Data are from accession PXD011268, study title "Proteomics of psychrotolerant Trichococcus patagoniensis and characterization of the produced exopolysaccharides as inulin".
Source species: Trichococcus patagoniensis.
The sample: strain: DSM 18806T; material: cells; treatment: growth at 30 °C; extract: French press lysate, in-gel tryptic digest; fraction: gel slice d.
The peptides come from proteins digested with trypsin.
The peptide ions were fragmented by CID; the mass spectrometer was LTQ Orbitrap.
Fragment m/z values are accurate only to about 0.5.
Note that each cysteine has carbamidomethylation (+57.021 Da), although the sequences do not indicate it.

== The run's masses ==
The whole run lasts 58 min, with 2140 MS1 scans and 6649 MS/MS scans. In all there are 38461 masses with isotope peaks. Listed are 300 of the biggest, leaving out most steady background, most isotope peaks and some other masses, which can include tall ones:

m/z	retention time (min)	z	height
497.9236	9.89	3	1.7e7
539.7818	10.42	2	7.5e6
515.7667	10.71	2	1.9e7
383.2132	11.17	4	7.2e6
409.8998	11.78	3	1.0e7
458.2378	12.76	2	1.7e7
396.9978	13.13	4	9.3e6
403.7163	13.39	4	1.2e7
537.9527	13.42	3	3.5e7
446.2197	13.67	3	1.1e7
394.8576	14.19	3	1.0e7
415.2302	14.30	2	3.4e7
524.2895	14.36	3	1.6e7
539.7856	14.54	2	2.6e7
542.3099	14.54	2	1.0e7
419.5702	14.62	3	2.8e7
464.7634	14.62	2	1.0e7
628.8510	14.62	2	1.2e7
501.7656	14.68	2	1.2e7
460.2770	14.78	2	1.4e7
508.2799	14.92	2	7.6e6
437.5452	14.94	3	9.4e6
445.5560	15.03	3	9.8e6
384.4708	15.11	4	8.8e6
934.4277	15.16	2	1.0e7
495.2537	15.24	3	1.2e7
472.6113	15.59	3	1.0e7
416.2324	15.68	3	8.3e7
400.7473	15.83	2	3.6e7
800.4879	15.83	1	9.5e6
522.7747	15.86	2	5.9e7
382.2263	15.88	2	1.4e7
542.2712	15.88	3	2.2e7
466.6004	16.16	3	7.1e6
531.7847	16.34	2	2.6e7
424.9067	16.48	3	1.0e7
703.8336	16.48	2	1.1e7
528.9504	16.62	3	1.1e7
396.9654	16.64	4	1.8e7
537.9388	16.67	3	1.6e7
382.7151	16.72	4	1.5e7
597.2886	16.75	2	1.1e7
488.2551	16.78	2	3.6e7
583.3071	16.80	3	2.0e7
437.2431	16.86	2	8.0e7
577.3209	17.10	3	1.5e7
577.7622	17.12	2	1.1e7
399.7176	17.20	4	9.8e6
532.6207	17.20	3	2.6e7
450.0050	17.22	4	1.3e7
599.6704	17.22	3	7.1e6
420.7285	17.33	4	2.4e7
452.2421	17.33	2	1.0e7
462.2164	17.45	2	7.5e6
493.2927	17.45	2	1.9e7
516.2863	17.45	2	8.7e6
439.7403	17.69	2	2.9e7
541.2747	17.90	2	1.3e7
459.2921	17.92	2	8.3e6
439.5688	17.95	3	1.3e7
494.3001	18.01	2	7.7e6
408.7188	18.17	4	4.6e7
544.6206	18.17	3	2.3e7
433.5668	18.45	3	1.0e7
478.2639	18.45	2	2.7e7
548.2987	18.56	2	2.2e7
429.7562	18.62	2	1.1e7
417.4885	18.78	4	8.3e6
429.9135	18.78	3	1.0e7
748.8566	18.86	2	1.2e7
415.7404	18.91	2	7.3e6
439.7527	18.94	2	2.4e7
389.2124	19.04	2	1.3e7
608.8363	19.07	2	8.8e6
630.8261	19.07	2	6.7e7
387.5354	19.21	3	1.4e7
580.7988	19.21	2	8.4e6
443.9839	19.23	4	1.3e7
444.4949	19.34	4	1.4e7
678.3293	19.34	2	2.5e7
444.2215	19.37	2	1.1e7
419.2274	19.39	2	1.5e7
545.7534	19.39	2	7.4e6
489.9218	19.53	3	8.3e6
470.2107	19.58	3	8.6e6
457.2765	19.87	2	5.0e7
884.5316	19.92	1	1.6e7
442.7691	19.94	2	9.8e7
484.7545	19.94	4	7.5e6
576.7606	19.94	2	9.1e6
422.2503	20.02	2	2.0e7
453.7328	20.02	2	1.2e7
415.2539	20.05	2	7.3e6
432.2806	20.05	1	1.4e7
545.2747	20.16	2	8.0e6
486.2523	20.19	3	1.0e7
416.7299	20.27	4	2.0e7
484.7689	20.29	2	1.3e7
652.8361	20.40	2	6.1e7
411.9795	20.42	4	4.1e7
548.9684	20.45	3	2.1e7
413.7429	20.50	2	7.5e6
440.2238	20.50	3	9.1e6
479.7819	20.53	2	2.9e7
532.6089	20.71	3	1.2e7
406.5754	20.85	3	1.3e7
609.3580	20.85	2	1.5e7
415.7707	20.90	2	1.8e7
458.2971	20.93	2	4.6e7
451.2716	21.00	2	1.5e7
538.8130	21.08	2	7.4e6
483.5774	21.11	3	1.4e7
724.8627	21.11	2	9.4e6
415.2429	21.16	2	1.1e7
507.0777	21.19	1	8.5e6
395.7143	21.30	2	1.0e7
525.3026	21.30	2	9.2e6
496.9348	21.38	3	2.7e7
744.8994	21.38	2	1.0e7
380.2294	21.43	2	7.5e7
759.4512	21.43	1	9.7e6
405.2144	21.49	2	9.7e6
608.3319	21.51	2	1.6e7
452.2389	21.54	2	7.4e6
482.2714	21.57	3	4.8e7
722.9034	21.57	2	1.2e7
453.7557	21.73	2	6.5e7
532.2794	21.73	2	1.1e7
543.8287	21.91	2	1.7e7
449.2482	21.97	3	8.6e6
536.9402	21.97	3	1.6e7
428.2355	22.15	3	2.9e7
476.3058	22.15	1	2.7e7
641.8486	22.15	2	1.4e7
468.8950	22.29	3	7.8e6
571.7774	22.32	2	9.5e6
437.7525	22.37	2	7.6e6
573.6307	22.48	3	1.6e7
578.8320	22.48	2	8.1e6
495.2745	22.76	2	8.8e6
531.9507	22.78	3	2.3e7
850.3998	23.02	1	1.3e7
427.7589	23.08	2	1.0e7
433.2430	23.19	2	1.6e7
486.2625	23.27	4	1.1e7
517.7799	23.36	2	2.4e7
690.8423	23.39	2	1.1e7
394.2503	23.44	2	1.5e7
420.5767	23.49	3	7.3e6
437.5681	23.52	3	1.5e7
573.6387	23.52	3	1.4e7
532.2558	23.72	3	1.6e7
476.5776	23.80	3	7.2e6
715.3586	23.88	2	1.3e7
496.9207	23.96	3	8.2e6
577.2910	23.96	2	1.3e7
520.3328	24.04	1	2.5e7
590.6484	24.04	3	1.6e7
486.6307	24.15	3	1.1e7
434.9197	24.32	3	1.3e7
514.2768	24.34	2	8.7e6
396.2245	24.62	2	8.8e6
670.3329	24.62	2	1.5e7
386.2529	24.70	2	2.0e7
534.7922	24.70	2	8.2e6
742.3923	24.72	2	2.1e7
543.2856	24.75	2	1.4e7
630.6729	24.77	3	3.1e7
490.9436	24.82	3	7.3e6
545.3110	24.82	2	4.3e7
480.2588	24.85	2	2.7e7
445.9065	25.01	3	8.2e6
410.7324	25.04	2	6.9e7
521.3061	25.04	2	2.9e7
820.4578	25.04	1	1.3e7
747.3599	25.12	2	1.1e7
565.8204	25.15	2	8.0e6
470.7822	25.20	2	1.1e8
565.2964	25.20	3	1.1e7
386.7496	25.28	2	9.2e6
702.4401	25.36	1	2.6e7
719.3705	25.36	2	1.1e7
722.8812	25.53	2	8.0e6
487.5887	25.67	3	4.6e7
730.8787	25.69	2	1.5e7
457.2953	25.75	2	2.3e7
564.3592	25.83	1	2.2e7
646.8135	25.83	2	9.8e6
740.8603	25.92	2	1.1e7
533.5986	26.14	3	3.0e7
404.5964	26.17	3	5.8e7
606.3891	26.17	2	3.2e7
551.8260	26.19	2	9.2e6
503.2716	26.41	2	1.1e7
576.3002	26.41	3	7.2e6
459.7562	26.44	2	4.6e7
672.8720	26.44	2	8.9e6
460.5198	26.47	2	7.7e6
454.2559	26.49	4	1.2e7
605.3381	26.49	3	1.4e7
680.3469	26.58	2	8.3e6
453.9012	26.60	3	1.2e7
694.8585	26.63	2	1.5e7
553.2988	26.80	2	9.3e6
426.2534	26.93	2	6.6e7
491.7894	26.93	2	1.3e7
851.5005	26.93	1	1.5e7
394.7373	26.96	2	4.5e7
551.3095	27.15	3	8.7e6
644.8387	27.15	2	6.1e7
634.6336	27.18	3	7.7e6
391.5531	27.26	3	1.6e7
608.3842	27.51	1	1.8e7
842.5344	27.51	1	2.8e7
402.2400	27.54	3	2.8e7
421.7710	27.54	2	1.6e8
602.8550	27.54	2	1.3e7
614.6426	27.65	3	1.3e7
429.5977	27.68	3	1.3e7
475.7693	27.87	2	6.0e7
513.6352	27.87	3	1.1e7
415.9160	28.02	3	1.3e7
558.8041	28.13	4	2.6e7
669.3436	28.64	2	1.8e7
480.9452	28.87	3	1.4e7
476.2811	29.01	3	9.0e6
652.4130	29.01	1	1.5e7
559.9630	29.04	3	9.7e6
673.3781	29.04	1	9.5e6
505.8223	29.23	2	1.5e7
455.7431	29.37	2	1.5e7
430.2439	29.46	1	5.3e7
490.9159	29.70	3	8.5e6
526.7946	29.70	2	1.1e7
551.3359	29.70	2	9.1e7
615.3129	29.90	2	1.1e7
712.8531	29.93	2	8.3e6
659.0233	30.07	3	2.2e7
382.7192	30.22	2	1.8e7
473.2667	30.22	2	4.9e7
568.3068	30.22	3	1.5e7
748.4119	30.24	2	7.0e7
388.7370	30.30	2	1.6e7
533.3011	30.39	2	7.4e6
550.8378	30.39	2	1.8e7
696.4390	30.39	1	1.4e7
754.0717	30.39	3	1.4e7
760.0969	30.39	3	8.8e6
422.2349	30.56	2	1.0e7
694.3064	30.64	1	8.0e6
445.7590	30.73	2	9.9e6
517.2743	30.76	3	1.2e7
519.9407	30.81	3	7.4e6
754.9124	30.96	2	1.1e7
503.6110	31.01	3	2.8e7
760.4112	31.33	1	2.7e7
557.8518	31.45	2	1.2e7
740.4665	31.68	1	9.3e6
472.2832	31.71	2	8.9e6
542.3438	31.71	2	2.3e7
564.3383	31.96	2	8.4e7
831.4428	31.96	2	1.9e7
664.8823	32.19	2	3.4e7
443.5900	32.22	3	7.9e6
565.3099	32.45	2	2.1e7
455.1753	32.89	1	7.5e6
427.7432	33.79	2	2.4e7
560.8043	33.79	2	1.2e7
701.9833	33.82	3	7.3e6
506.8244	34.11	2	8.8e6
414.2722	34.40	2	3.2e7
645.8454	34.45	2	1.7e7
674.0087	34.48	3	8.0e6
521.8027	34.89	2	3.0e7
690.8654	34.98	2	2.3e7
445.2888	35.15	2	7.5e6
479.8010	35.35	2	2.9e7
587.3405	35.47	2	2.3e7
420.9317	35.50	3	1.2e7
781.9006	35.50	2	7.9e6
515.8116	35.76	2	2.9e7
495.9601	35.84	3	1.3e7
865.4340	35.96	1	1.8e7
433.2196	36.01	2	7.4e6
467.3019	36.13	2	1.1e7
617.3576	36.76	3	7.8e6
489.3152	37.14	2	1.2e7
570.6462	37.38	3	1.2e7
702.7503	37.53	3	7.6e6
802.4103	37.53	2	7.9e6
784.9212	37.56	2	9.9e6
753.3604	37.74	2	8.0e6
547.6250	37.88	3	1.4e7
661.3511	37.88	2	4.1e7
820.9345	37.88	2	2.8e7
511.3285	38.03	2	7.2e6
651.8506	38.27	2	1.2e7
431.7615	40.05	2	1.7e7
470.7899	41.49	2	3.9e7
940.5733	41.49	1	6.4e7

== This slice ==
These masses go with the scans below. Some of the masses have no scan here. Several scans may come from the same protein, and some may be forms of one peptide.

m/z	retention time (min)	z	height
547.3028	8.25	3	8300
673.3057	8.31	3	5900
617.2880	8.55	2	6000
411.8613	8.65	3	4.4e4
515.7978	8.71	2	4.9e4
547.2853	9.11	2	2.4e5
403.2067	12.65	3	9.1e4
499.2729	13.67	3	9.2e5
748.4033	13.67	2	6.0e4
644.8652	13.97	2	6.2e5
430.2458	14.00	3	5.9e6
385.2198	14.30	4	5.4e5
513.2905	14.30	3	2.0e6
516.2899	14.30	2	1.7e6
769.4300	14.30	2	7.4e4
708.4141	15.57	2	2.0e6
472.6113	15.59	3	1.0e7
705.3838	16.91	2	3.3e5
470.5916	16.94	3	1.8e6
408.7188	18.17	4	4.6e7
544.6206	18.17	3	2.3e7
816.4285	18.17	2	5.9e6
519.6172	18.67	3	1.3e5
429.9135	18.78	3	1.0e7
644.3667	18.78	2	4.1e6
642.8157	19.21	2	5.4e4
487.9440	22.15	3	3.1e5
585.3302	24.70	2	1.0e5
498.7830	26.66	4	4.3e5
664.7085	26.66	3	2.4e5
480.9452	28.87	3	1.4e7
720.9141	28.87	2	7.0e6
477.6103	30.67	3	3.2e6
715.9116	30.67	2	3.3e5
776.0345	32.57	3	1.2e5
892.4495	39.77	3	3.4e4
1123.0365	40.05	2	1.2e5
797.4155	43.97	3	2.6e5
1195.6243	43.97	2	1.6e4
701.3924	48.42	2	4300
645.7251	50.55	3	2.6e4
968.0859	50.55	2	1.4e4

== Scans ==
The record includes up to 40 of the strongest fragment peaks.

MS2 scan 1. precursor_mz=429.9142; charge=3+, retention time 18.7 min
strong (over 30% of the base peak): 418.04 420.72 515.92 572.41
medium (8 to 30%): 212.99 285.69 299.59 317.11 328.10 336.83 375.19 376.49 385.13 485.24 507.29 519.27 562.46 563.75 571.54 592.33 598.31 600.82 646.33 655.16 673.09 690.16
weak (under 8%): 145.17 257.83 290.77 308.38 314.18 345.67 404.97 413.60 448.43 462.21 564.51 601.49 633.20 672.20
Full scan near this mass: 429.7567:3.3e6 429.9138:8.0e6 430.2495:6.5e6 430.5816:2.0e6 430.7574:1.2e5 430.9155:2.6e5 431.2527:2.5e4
Peptide call: SGIKVLGNGSVEK
P(correct): 99%
Alternatives: none close
Assignments:
- 290.77: b6-18^2+
- 299.59: b6^2+
- 317.11: y6^2+
- 328.10: b7^2+
- 345.67: y7^2+
- 375.19: y3
- 385.13: b8^2+
- 413.60: b9^2+
- 462.21: y4
- 485.24: b5
- 515.92: y10^2+
- 519.27: y5
- 562.46: b12-18^2+
- 571.54: b12^2+
- 572.41: y11^2+
- 598.31: b6
- 600.82: y12^2+
- 633.20: y6
- 690.16: y7

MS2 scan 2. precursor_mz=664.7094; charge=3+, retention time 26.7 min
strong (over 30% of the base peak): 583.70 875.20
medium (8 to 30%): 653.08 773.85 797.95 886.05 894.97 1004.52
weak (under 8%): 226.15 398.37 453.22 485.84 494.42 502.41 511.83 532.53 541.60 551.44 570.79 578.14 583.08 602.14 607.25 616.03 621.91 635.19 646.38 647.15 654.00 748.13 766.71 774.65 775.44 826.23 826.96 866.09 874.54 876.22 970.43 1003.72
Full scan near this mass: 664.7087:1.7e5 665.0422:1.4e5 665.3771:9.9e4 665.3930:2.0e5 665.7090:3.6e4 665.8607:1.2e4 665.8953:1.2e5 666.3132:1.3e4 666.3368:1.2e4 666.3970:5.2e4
Peptide call: ENPGPSALKQPVSILKEGK
P(correct): 90%
Alternatives: none close
Assignments:
- 485.84: y9^2+
- 511.83: b10^2+
- 583.70: y17^3+
- 635.19: b7-18
- 653.08: b7
- 654.00: b7 M+1
- 797.95: y15^2+
- 875.20: y17^2+
- 886.05: b17-18^2+
- 894.97: b17^2+
- 970.43: y9
- 1004.52: b10-18

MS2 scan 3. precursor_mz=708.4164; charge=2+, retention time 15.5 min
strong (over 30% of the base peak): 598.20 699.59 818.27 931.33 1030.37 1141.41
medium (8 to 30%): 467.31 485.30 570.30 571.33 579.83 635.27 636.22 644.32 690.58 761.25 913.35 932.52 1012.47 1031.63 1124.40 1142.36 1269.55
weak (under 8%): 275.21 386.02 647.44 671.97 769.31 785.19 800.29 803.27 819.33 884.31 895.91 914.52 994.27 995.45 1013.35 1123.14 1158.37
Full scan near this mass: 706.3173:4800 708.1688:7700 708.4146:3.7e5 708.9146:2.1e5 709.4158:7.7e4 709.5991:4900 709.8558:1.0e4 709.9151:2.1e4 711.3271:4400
Against scan 1, this peptide measures about 128.10 Da heavier. Shared peaks include scan 1's b5 and b6. Shifted by that mass, divided by the ion's charge: scan 1's b12^2+ to 635.27 (b13^2+ here), y6 to 761.25 (y7 here), y7 to 818.27 (y8 here), y10^2+ to 579.83 (y11^2+ here), y11^2+ to 636.22 (y12^2+ here).
Peptide call: SGIKVLGNGSVEKK
P(correct): 99%
Alternatives: none close
Assignments:
- 275.21: y2
- 485.30: b5
- 570.30: a6
- 579.83: y11^2+
- 598.20: b6
- 635.27: b13^2+
- 636.22: y12^2+
- 699.59: parent-18^2+
- 761.25: y7
- 769.31: b8
- 800.29: y8-18
- 818.27: y8
- 819.33: y8 M+1
- 913.35: b10
- 914.52: b10 M+1
- 931.33: y9
- 932.52: y9 M+1
- 994.27: b11-18
- 1012.47: b11
- 1030.37: y10
- 1124.40: b12-17
- 1141.41: b12
- 1142.36: b12 M+1
- 1269.55: b13

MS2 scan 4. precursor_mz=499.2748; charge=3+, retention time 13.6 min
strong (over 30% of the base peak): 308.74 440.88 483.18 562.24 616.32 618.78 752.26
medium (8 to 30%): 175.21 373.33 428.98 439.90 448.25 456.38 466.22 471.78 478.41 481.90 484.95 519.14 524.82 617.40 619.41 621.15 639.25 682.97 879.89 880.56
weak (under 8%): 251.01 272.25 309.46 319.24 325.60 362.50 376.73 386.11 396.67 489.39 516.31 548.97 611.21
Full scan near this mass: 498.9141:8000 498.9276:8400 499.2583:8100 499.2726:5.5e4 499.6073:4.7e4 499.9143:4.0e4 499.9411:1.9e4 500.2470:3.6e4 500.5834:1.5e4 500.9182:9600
Peptide call: MKLHELKPAEGSR
P(correct): 99%
Alternatives: none close
Assignments:
- 175.21: y1
- 308.74: y6^2+
- 319.24: y3
- 373.33: b3
- 376.73: b6^2+
- 440.88: b7^2+
- 448.25: y4
- 484.95: y9-18^2+
- 489.39: b8^2+
- 519.14: y5
- 524.82: b9^2+
- 562.24: y10^2+
- 616.32: y6
- 617.40: y6 M+1
- 618.78: y11^2+
- 639.25: b5
- 682.97: y12^2+
- 752.26: b6
- 880.56: b7

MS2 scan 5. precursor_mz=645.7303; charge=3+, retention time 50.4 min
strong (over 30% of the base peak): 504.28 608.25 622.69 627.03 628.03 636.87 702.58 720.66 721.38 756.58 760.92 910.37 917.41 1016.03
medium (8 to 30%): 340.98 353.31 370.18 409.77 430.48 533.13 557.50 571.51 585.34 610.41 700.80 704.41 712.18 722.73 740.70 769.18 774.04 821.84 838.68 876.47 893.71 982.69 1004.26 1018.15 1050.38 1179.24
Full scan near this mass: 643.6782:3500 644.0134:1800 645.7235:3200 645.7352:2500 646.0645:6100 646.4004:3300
Peptide call: LANVPILPVVYQGPLTLK
P(correct): 99%
Alternatives: none close
Assignments:
- 370.18: a4
- 409.77: b8^2+
- 571.51: y5
- 608.25: b6 or y11^2+
- 610.41: y6-18
- 628.03: y6
- 704.41: b7-17
- 720.66: y13^2+
- 721.38: b7
- 756.58: y7
- 838.68: b16^2+
- 876.47: y16^2+
- 917.41: b9

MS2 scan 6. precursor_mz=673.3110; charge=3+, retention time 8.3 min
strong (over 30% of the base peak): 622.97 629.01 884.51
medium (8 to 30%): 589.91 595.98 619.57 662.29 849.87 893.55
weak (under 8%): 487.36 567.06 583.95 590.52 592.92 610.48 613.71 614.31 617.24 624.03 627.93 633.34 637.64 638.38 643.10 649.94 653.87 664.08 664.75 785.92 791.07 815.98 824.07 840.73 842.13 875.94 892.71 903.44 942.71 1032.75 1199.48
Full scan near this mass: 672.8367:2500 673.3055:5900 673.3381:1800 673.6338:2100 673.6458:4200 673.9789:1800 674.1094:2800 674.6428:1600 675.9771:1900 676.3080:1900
Peptide call: not identified

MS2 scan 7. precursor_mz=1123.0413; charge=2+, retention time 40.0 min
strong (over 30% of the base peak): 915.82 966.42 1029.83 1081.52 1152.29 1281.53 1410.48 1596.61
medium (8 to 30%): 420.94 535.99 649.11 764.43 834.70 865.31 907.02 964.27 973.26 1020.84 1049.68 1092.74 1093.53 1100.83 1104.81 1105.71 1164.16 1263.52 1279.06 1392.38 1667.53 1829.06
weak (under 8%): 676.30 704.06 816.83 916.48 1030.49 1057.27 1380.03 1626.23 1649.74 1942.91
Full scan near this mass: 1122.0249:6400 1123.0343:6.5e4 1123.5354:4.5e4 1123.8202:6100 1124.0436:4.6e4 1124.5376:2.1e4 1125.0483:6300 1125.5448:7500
Peptide call: ADIDYAWEEADTTYGKLGVK
P(correct): 99%
Alternatives: none close
Assignments:
- 649.11: b6
- 764.43: y7
- 834.70: y15^2+
- 865.31: y8
- 915.82: y16^2+
- 964.27: b8
- 966.42: y9
- 973.26: y17^2+
- 1020.84: y18-18^2+
- 1029.83: y18^2+
- 1049.68: b19^2+
- 1081.52: y10
- 1152.29: y11
- 1164.16: b10
- 1263.52: y12-18
- 1279.06: b11
- 1281.53: y12
- 1392.38: y13-18
- 1410.48: y13
- 1596.61: y14
- 1626.23: b14-18
- 1649.74: y15-18
- 1667.53: y15
- 1942.91: b17

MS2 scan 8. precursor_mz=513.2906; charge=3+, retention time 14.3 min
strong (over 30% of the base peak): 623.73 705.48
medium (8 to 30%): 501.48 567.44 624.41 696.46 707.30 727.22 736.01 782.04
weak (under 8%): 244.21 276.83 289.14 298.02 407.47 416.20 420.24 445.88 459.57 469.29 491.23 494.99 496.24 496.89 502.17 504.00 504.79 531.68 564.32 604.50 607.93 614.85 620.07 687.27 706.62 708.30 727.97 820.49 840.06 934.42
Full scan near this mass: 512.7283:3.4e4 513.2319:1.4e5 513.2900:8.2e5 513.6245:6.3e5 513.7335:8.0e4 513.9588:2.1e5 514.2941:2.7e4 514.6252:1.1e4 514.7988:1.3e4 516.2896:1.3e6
Peptide call: KYIAKNLSEASVSK
P(correct): 99%
Alternatives: none close
Assignments:
- 420.24: y4
- 491.23: y5
- 531.68: y10^2+
- 567.44: y11^2+
- 604.50: b5
- 623.73: y12^2+
- 696.46: b13^2+ or y13-18^2+
- 705.48: y13^2+
- 707.30: y7
- 708.30: y7 M+1
- 820.49: y8
- 934.42: y9

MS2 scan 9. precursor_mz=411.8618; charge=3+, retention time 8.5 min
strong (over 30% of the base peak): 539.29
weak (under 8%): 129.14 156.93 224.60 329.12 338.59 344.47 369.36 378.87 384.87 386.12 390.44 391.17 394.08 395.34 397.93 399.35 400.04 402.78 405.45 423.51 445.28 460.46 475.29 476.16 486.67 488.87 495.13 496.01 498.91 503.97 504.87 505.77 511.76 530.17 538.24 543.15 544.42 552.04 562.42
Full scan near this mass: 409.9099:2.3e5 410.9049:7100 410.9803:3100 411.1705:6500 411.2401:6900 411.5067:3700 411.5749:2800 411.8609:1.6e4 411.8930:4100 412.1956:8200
Peptide call: GVASHGM(ox)ICSAK
P(correct): 90%
Alternatives: none close
Assignments:
- 503.97: y9^2+
- 539.29: y10^2+

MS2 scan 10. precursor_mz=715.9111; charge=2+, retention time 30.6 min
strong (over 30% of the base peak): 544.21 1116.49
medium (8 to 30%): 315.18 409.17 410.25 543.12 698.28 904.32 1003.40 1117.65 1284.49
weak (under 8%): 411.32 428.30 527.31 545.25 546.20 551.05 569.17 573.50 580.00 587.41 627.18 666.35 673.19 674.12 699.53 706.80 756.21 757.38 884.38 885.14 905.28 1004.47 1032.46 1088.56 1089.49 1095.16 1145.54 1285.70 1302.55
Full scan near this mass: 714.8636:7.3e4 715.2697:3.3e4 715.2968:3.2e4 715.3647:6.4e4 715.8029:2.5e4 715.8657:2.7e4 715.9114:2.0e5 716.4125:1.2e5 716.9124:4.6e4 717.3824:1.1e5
Peptide call: VWIYRGEVLPAK
P(correct): 99%
Alternatives: none close
Assignments:
- 315.18: y3
- 410.25: y4-18
- 411.32: y4-18 M+1
- 428.30: y4
- 527.31: y5
- 544.21: b4-18
- 545.25: b4-18 M+1
- 666.35: y11^2+
- 904.32: b7
- 905.28: b7 M+1
- 1003.40: b8
- 1004.47: b8 M+1
- 1032.46: y9
- 1088.56: a9
- 1116.49: b9
- 1117.65: b9 M+1
- 1145.54: y10
- 1284.49: b11

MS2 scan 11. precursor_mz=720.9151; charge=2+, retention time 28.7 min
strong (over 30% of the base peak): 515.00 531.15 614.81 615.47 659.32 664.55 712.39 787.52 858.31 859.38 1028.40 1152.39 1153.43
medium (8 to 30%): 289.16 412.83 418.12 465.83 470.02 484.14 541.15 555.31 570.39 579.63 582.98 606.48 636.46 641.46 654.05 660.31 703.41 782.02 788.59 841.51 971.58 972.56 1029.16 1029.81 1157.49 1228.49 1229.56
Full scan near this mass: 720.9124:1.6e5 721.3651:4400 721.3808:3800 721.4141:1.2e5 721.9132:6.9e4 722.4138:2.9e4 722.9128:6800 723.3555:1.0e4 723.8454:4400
Peptide call: LVAEGIAKQLENR
P(correct): 99%
Alternatives: none close
Assignments:
- 289.16: y2
- 418.12: y3
- 470.02: b5
- 515.00: y9^2+
- 531.15: y4
- 570.39: y10-18^2+
- 582.98: b6
- 614.81: y11^2+
- 654.05: b7
- 659.32: y5
- 660.31: y5 M+1
- 664.55: y12^2+
- 787.52: y6
- 788.59: y6 M+1
- 858.31: y7
- 859.38: y7 M+1
- 971.58: y8
- 972.56: y8 M+1
- 1028.40: y9
- 1152.39: b11
- 1153.43: b11 M+1
- 1157.49: y10
- 1228.49: y11

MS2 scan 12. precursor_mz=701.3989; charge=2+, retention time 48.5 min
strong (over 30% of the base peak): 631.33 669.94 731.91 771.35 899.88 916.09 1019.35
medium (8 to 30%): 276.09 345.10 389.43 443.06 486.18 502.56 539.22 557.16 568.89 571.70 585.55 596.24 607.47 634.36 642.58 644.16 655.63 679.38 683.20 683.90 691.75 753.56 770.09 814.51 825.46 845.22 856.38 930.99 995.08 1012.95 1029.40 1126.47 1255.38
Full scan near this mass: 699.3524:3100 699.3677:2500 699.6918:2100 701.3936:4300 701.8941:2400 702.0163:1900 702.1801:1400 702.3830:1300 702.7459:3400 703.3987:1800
Peptide call: ASDVLAITEILEK
P(correct): 99%
Alternatives: none close
Assignments:
- 276.09: y2
- 345.10: a4
- 486.18: b5
- 539.22: b6-18
- 557.16: b6
- 631.33: y5
- 771.35: b8
- 845.22: y7
- 916.09: y8
- 1029.40: y9
- 1126.47: b11

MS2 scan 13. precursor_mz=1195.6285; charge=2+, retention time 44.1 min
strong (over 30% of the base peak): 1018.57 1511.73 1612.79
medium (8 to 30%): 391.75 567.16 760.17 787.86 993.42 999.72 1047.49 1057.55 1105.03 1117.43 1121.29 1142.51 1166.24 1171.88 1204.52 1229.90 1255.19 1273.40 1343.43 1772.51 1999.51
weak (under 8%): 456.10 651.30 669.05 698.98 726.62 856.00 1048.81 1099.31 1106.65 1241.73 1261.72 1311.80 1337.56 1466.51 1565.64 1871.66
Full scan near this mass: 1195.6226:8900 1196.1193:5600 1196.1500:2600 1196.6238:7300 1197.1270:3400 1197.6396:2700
Peptide call: FEDGTEVTPALLVETGIVKDEK
P(correct): 90%
Alternatives: none close
Assignments:
- 391.75: b3
- 651.30: a6
- 698.98: y13-18^2+
- 760.17: b7-18
- 999.72: y19^2+
- 1018.57: y9
- 1047.49: b10
- 1057.55: y20^2+
- 1099.31: y10-18
- 1117.43: y10
- 1142.51: b11-18
- 1273.40: b12
- 1343.43: y12
- 1511.73: y14
- 1612.79: y15
- 1772.51: b17
- 1871.66: b18

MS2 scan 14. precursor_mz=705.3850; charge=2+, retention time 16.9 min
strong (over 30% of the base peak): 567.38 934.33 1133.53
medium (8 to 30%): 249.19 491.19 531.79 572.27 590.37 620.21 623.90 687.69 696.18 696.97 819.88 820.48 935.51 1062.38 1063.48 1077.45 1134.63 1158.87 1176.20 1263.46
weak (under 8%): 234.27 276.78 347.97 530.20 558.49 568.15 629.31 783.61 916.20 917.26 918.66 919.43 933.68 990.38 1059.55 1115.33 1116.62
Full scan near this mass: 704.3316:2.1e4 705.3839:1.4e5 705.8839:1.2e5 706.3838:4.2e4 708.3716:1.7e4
Against scan 8, the neutral mass is about 128.09 Da lighter. Recurring here: scan 8's y5, y8, y9, y10^2+, y11^2+ and y12^2+.
Peptide call: YIAKNLSEASVSK
P(correct): 99%
Alternatives: none close
Assignments:
- 234.27: y2
- 249.19: a2
- 347.97: b3
- 491.19: y5
- 531.79: y10^2+
- 567.38: y11^2+
- 572.27: b5-18
- 590.37: b5
- 620.21: y6
- 623.90: y12^2+
- 696.18: parent-18^2+
- 820.48: y8
- 916.20: y9-18
- 934.33: y9
- 935.51: y9 M+1
- 990.38: b9
- 1059.55: b10-18
- 1062.38: y10
- 1063.48: y10 M+1
- 1077.45: b10
- 1115.33: y11-18
- 1116.62: y11-17
- 1133.53: y11
- 1134.63: y11 M+1
- 1263.46: b12

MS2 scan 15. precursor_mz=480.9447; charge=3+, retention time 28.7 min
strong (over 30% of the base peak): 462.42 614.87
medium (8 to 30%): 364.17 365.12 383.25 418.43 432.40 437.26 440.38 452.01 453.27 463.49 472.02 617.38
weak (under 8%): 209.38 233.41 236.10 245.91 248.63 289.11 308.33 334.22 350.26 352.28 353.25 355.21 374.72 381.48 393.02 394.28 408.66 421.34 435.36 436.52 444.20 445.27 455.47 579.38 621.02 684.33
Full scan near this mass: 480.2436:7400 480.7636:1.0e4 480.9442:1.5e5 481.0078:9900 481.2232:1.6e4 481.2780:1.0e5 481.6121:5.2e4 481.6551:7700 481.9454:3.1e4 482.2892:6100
Same neutral mass as scan 11, in a different charge state and at about the same time. Recurring here: that scan's y2, y3 and y11^2+.
Peptide call: LVAEGIAKQLENR
P(correct): 99%
Alternatives: none close
Assignments:
- 289.11: y2
- 394.28: y6^2+
- 418.43: y3
- 579.38: y10^2+
- 614.87: y11^2+

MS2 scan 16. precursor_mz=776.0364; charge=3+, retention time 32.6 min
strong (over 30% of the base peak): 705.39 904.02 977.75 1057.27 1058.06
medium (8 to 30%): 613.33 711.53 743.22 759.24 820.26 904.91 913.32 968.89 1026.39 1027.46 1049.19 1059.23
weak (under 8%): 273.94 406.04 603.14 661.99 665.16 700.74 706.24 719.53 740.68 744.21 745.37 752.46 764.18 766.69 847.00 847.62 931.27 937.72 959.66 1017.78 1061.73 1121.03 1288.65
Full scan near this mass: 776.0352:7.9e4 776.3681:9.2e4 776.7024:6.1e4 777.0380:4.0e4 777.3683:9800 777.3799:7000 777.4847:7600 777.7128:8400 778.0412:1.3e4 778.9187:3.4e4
Peptide call: VLCFDEPTSALDRESSDSIGK
P(correct): 90%
Alternatives: none close
Assignments:
- 603.14: y17^3+
- 705.39: y19^3+
- 743.22: y20^3+
- 764.18: b6
- 904.02: y17^2+
- 968.89: y18-18^2+ or y18-17^2+
- 977.75: y18^2+
- 1057.27: y19^2+

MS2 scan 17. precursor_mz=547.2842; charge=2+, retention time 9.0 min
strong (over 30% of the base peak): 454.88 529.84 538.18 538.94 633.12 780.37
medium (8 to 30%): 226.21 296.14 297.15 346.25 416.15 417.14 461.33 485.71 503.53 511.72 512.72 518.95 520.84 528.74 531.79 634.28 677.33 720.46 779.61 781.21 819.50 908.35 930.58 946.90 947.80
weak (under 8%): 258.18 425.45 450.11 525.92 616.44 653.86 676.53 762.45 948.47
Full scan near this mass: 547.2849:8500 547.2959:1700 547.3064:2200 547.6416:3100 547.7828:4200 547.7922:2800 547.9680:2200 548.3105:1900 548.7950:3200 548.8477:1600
Peptide call: ANKFSEAAQK
P(correct): 99%
Alternatives: none close
Assignments:
- 258.18: y2-17
- 296.14: b3-18
- 297.15: b3-17
- 346.25: y3
- 417.14: y4
- 454.88: y8^2+
- 461.33: b4
- 511.72: y9^2+
- 538.18: parent-18^2+
- 616.44: y6-17
- 633.12: y6
- 634.28: y6 M+1
- 677.33: b6
- 762.45: y7-18
- 780.37: y7
- 781.21: y7 M+1
- 819.50: b8
- 908.35: y8
- 930.58: b9-17

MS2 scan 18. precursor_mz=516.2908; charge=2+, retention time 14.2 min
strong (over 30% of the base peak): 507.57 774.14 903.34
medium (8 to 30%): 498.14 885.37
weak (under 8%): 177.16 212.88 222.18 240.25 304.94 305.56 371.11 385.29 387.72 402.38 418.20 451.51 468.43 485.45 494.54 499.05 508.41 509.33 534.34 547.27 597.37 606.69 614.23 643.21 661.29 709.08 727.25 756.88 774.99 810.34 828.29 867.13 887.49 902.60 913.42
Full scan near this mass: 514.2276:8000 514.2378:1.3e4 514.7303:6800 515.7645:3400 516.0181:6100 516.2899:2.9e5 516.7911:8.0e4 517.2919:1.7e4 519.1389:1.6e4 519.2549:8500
Peptide call: KELNELTGK
P(correct): 99%
Alternatives: none close
Assignments:
- 371.11: b3
- 387.72: y7^2+
- 418.20: y4
- 507.57: parent-18^2+
- 547.27: y5
- 614.23: b5
- 643.21: y6-18
- 661.29: y6
- 727.25: b6
- 774.14: y7
- 774.99: y7 M+1
- 810.34: b7-18
- 828.29: b7
- 885.37: b8
- 903.34: y8

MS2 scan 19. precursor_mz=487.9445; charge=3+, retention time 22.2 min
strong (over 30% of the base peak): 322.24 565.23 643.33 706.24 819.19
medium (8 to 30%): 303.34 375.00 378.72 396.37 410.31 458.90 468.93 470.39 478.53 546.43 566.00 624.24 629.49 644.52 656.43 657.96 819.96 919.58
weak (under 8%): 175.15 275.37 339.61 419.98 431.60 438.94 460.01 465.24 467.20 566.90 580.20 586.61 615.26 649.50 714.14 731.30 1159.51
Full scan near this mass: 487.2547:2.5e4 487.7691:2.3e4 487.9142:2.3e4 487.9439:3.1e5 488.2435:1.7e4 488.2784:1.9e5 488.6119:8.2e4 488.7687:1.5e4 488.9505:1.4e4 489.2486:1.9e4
Peptide call: FGKPIYLPNEKR
P(correct): 99%
Alternatives: none close
Assignments:
- 175.15: y1
- 303.34: y2
- 322.24: y5^2+
- 378.72: y6^2+
- 410.31: b7^2+
- 458.90: b8^2+
- 546.43: y4
- 565.23: y9^2+
- 580.20: b10^2+
- 629.49: y10^2+
- 643.33: y5
- 657.96: y11^2+
- 706.24: b6
- 919.58: y7
- 1159.51: b10

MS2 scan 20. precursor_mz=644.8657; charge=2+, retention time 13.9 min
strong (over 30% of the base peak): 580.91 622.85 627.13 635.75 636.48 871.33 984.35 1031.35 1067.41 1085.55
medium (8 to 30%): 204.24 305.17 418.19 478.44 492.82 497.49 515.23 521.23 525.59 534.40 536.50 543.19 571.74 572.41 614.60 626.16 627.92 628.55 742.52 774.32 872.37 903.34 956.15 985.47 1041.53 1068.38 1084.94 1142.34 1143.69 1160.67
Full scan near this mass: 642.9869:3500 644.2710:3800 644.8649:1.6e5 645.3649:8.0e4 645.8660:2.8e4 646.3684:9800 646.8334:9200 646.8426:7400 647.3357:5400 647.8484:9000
Compared with scan 18, this peptide measures about 257.15 Da heavier. Shared peaks include scan 18's y4, y7 and y8. Shifted by that mass: that scan's b5 to 871.33 (b7 here), b6 to 984.35 (b8 here), b7 to 1085.55 (b9 here), b8 to 1142.34 (b10 here).
Peptide call: TRKELNELTGK
P(correct): 99%
Alternatives: none close
Assignments:
- 204.24: y2
- 305.17: y3
- 418.19: y4
- 492.82: b8^2+
- 515.23: b4
- 543.19: b9^2+
- 571.74: b10^2+
- 635.75: parent-18^2+
- 742.52: b6
- 774.32: y7
- 871.33: b7
- 872.37: b7 M+1
- 903.34: y8
- 984.35: b8
- 985.47: b8 M+1
- 1031.35: y9
- 1067.41: b9-18
- 1068.38: b9-18 M+1
- 1085.55: b9
- 1142.34: b10

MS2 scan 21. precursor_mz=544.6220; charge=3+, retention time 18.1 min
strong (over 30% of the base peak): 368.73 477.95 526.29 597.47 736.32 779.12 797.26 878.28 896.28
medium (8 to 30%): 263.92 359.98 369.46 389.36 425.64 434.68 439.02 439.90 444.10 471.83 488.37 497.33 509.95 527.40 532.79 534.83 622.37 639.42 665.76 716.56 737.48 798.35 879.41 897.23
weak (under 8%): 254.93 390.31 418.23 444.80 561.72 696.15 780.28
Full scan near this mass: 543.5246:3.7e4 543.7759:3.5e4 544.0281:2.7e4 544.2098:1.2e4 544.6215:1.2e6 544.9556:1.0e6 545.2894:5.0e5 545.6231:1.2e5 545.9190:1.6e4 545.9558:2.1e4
Peptide call: AETHAEGTVPLHTLR
P(correct): 99%
Alternatives: none close
Assignments:
- 263.92: y4^2+
- 368.73: y6^2+
- 389.36: y3
- 418.23: y7^2+
- 439.02: b4
- 439.90: b9-18^2+
- 477.95: y13^3+
- 488.37: b10-18^2+ or y9-18^2+
- 497.33: b10^2+ or y9^2+
- 526.29: y4
- 527.40: y4 M+1
- 561.72: y10^2+
- 597.47: y11^2+
- 622.37: b12^2+ or y5-17
- 639.42: y5
- 665.76: y12^2+
- 696.15: b7
- 716.56: y13^2+
- 736.32: y6
- 737.48: y6 M+1
- 797.26: b8
- 798.35: b8 M+1
- 896.28: b9
- 897.23: b9 M+1

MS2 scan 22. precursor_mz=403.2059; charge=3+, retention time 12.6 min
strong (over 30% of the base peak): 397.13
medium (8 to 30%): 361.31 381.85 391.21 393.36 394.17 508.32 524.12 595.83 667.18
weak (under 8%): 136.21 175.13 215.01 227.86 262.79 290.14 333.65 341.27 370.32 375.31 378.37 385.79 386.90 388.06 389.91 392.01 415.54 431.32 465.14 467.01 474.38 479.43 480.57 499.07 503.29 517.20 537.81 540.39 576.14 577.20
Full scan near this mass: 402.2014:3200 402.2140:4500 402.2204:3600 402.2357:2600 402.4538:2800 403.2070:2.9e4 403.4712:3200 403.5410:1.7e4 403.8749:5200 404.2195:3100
Peptide call: QGLKGAEYADR
P(correct): 95%
Alternatives: none close
Assignments:
- 136.21: Y immonium
- 175.13: y1
- 290.14: y2
- 361.31: y3
- 391.21: y7^2+
- 397.13: parent-18^3+
- 508.32: b10-18^2+
- 524.12: y4
- 540.39: y10^2+

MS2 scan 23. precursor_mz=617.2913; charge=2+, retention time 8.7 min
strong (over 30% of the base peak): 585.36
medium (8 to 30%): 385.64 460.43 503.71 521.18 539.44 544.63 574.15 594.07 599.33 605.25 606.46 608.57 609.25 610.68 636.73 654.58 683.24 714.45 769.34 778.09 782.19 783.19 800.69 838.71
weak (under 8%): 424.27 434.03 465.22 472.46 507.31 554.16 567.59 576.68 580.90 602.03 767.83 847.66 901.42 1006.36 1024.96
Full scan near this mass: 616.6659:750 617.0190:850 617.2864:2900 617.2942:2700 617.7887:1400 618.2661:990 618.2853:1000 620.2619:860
Peptide call: GVASHGM(ox)ICSAK
P(correct): 99%
Alternatives: none close
Assignments:
- 424.27: a5
- 434.03: b5-18
- 460.43: y8^2+
- 465.22: y4
- 503.71: y9^2+
- 539.44: y10^2+
- 608.57: parent-18^2+
- 769.34: b8
- 782.19: y7
- 783.19: y7 M+1
- 1006.36: y9

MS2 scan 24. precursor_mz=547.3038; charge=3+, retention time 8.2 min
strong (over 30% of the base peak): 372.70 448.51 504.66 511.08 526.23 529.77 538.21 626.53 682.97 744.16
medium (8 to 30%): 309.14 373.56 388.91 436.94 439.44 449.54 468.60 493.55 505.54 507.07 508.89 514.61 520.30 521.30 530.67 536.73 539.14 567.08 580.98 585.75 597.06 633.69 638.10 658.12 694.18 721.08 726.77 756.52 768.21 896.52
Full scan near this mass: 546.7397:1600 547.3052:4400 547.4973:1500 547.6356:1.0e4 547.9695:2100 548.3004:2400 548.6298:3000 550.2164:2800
Against scan 4, the neutral mass is about 144.09 Da heavier. Moved by the same mass, divided by the ion's charge: scan 4's b6 to 896.52 (b7 here), b6^2+ to 448.51 (b7^2+ here), b9^2+ to 597.06 (b10^2+ here).
Peptide call: M(ox)KLHELKPAEGSRK
P(correct): 99%
Alternatives: none close
Assignments:
- 372.70: y7^2+
- 388.91: b3
- 436.94: y8^2+
- 448.51: b7^2+
- 493.55: y9^2+
- 526.23: b4
- 597.06: b10^2+
- 626.53: y11^2+
- 638.10: b5-17
- 682.97: y12^2+
- 744.16: y7
- 768.21: b6
- 896.52: b7

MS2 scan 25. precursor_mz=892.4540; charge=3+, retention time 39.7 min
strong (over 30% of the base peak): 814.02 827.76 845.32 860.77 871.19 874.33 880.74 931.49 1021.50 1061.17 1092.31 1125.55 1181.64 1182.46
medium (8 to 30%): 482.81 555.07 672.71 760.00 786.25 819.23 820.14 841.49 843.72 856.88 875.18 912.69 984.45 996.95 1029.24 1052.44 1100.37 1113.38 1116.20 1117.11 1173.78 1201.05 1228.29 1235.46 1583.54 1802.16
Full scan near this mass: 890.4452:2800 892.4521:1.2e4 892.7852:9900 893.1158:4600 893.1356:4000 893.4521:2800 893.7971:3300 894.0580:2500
Peptide call: AAGLLEQMGLEDKLNAM(ox)PSTLSGGQK
P(correct): 99%
Alternatives: none close
Assignments:
- 555.07: b6
- 786.25: a8
- 814.02: b8
- 819.23: b16-17^2+ or b16-18^2+
- 827.76: b16^2+
- 845.32: y24^3+
- 871.19: b9
- 874.33: y9
- 875.18: y9 M+1
- 931.49: y18^2+
- 984.45: b10 or b19-18^2+
- 996.95: y19^2+
- 1021.50: y10
- 1052.44: y20-17^2+ or y20-18^2+
- 1061.17: y20^2+
- 1092.31: y11
- 1100.37: b21^2+
- 1113.38: b11
- 1125.55: y21^2+
- 1182.46: y22^2+
- 1201.05: b24^2+
- 1228.29: b12
- 1583.54: b15

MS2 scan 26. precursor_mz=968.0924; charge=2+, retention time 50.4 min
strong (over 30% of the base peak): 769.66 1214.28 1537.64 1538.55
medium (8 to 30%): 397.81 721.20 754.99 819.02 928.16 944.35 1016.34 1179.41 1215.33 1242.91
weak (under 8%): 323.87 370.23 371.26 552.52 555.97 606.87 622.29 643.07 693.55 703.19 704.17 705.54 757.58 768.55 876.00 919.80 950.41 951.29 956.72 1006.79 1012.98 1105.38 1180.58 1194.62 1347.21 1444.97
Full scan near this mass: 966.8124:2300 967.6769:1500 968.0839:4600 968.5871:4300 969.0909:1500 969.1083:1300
Peptide call: LANVPILPVVYQGPLTLK
P(correct): 90%
Alternatives: none close
Assignments:
- 397.81: b4
- 703.19: b7-18
- 704.17: b7-17
- 721.20: b7
- 769.66: y14^2+
- 819.02: y15^2+
- 876.00: y16^2+
- 1016.34: b10
- 1179.41: b11
- 1180.58: b11 M+1
- 1214.28: y11
- 1215.33: y11 M+1
- 1537.64: y14
- 1538.55: y14 M+1

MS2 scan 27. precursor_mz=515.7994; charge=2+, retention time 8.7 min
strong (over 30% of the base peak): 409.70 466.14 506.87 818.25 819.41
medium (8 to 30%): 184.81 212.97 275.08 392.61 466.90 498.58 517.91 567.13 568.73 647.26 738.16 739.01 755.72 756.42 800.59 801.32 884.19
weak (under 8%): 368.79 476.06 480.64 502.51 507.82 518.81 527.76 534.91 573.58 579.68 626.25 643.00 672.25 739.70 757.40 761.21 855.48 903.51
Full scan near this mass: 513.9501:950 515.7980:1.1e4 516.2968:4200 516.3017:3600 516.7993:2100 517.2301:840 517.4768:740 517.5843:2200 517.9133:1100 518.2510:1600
Compared with scan 3, this peptide measures about 385.23 Da lighter. Shared peaks include that scan's y2, y7 and y8. Shifted by that mass: that scan's b6 to 212.97 (b2 here), b12 to 756.42 (b8 here), b13 to 884.19 (b9 here).
Peptide call: VLGNGSVEKK
P(correct): 95%
Alternatives: none close
Assignments:
- 212.97: b2
- 275.08: y2
- 409.70: y8^2+
- 466.14: y9^2+
- 506.87: parent-18^2+
- 647.26: y6
- 738.16: b8-18
- 756.42: b8
- 757.40: b8 M+1
- 761.21: y7
- 801.32: y8-17
- 818.25: y8
- 819.41: y8 M+1
- 884.19: b9

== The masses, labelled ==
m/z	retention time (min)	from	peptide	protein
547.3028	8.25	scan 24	M(ox)KLHELKPAEGSRK	rplO
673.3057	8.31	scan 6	unknown	-
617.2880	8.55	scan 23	GVASHGM(ox)ICSAK	tRNA-binding protein (A0A2T5IQW1)
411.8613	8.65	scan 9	GVASHGM(ox)ICSAK	tRNA-binding protein (A0A2T5IQW1)
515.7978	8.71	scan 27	VLGNGSVEKK	rplO
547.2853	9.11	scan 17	ANKFSEAAQK	rplO
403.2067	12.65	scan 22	QGLKGAEYADR	Amino acid ABC transporter ATP-binding protein (PAAT family) (A0A2T5IR73)
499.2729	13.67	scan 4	MKLHELKPAEGSR	rplO
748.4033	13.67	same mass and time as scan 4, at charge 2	MKLHELKPAEGSR	rplO
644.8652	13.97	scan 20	TRKELNELTGK	rpsC
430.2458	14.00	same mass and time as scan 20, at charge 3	TRKELNELTGK	rpsC
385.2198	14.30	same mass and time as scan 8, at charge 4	KYIAKNLSEASVSK	rpsC
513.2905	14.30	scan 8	KYIAKNLSEASVSK	rpsC
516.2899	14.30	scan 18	KELNELTGK	rpsC
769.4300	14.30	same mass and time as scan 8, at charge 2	KYIAKNLSEASVSK	rpsC
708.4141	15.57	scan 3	SGIKVLGNGSVEKK	rplO
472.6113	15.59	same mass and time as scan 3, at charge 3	SGIKVLGNGSVEKK	rplO
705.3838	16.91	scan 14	YIAKNLSEASVSK	rpsC
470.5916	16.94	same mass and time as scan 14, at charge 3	YIAKNLSEASVSK	rpsC
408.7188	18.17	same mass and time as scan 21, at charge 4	AETHAEGTVPLHTLR	rpsC
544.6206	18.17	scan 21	AETHAEGTVPLHTLR	rpsC
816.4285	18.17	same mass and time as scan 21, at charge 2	AETHAEGTVPLHTLR	rpsC
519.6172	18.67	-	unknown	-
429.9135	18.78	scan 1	SGIKVLGNGSVEK	rplO
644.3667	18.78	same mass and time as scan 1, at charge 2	SGIKVLGNGSVEK	rplO
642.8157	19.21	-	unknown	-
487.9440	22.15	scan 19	FGKPIYLPNEKR	1-acyl-sn-glycerol-3-phosphate acyltransferase (A0A2T5IKB8)
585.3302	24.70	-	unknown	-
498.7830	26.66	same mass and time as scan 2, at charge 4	ENPGPSALKQPVSILKEGK	1-acyl-sn-glycerol-3-phosphate acyltransferase (A0A2T5IKB8)
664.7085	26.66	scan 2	ENPGPSALKQPVSILKEGK	1-acyl-sn-glycerol-3-phosphate acyltransferase (A0A2T5IKB8)
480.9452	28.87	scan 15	LVAEGIAKQLENR	rpsC
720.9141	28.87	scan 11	LVAEGIAKQLENR	rpsC
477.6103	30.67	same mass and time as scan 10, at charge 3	VWIYRGEVLPAK	rpsC
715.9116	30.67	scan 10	VWIYRGEVLPAK	rpsC
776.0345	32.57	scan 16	VLCFDEPTSALDRESSDSIGK	Amino acid ABC transporter ATP-binding protein (PAAT family) (A0A2T5IR73)
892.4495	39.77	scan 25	AAGLLEQMGLEDKLNAM(ox)PSTLSGGQK	Amino acid ABC transporter ATP-binding protein (PAAT family) (A0A2T5IR73)
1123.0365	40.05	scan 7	ADIDYAWEEADTTYGKLGVK	rpsC
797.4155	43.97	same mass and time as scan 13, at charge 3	FEDGTEVTPALLVETGIVKDEK	rplO
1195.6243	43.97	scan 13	FEDGTEVTPALLVETGIVKDEK	rplO
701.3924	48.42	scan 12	ASDVLAITEILEK	Pyruvate kinase (A0A2T5ILI6)
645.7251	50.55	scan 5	LANVPILPVVYQGPLTLK	1-acyl-sn-glycerol-3-phosphate acyltransferase (A0A2T5IKB8)
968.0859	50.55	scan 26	LANVPILPVVYQGPLTLK	1-acyl-sn-glycerol-3-phosphate acyltransferase (A0A2T5IKB8)

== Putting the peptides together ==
- Scans 1, 3, 4, 13, 17, 24 and 27: 7 peptides of Large ribosomal subunit protein uL15 (rplO, A0A2T5IP64). These scans cover residues 1-14, 85-120 and 125-134 of its 146 residues.
- Scans 2, 5, 19 and 26: 3 peptides of 1-acyl-sn-glycerol-3-phosphate acyltransferase (C8U37_10917, A0A2T5IKB8). These scans cover residues 88-106, 132-149 and 161-172 of its 205 residues.
- Scans 7, 8, 10, 11, 14, 15, 18, 20 and 21: 8 peptides of Small ribosomal subunit protein uS3 (rpsC, A0A2T5IP89). These scans cover residues 40-53, 86-96, 114-126 and 164-210 of its 218 residues.
- Scans 16, 22 and 25: 3 peptides of Amino acid ABC transporter ATP-binding protein (PAAT family) (C8U37_101160, A0A2T5IR73). These scans cover residues 69-79, 127-152 and 167-187 of its 226 residues.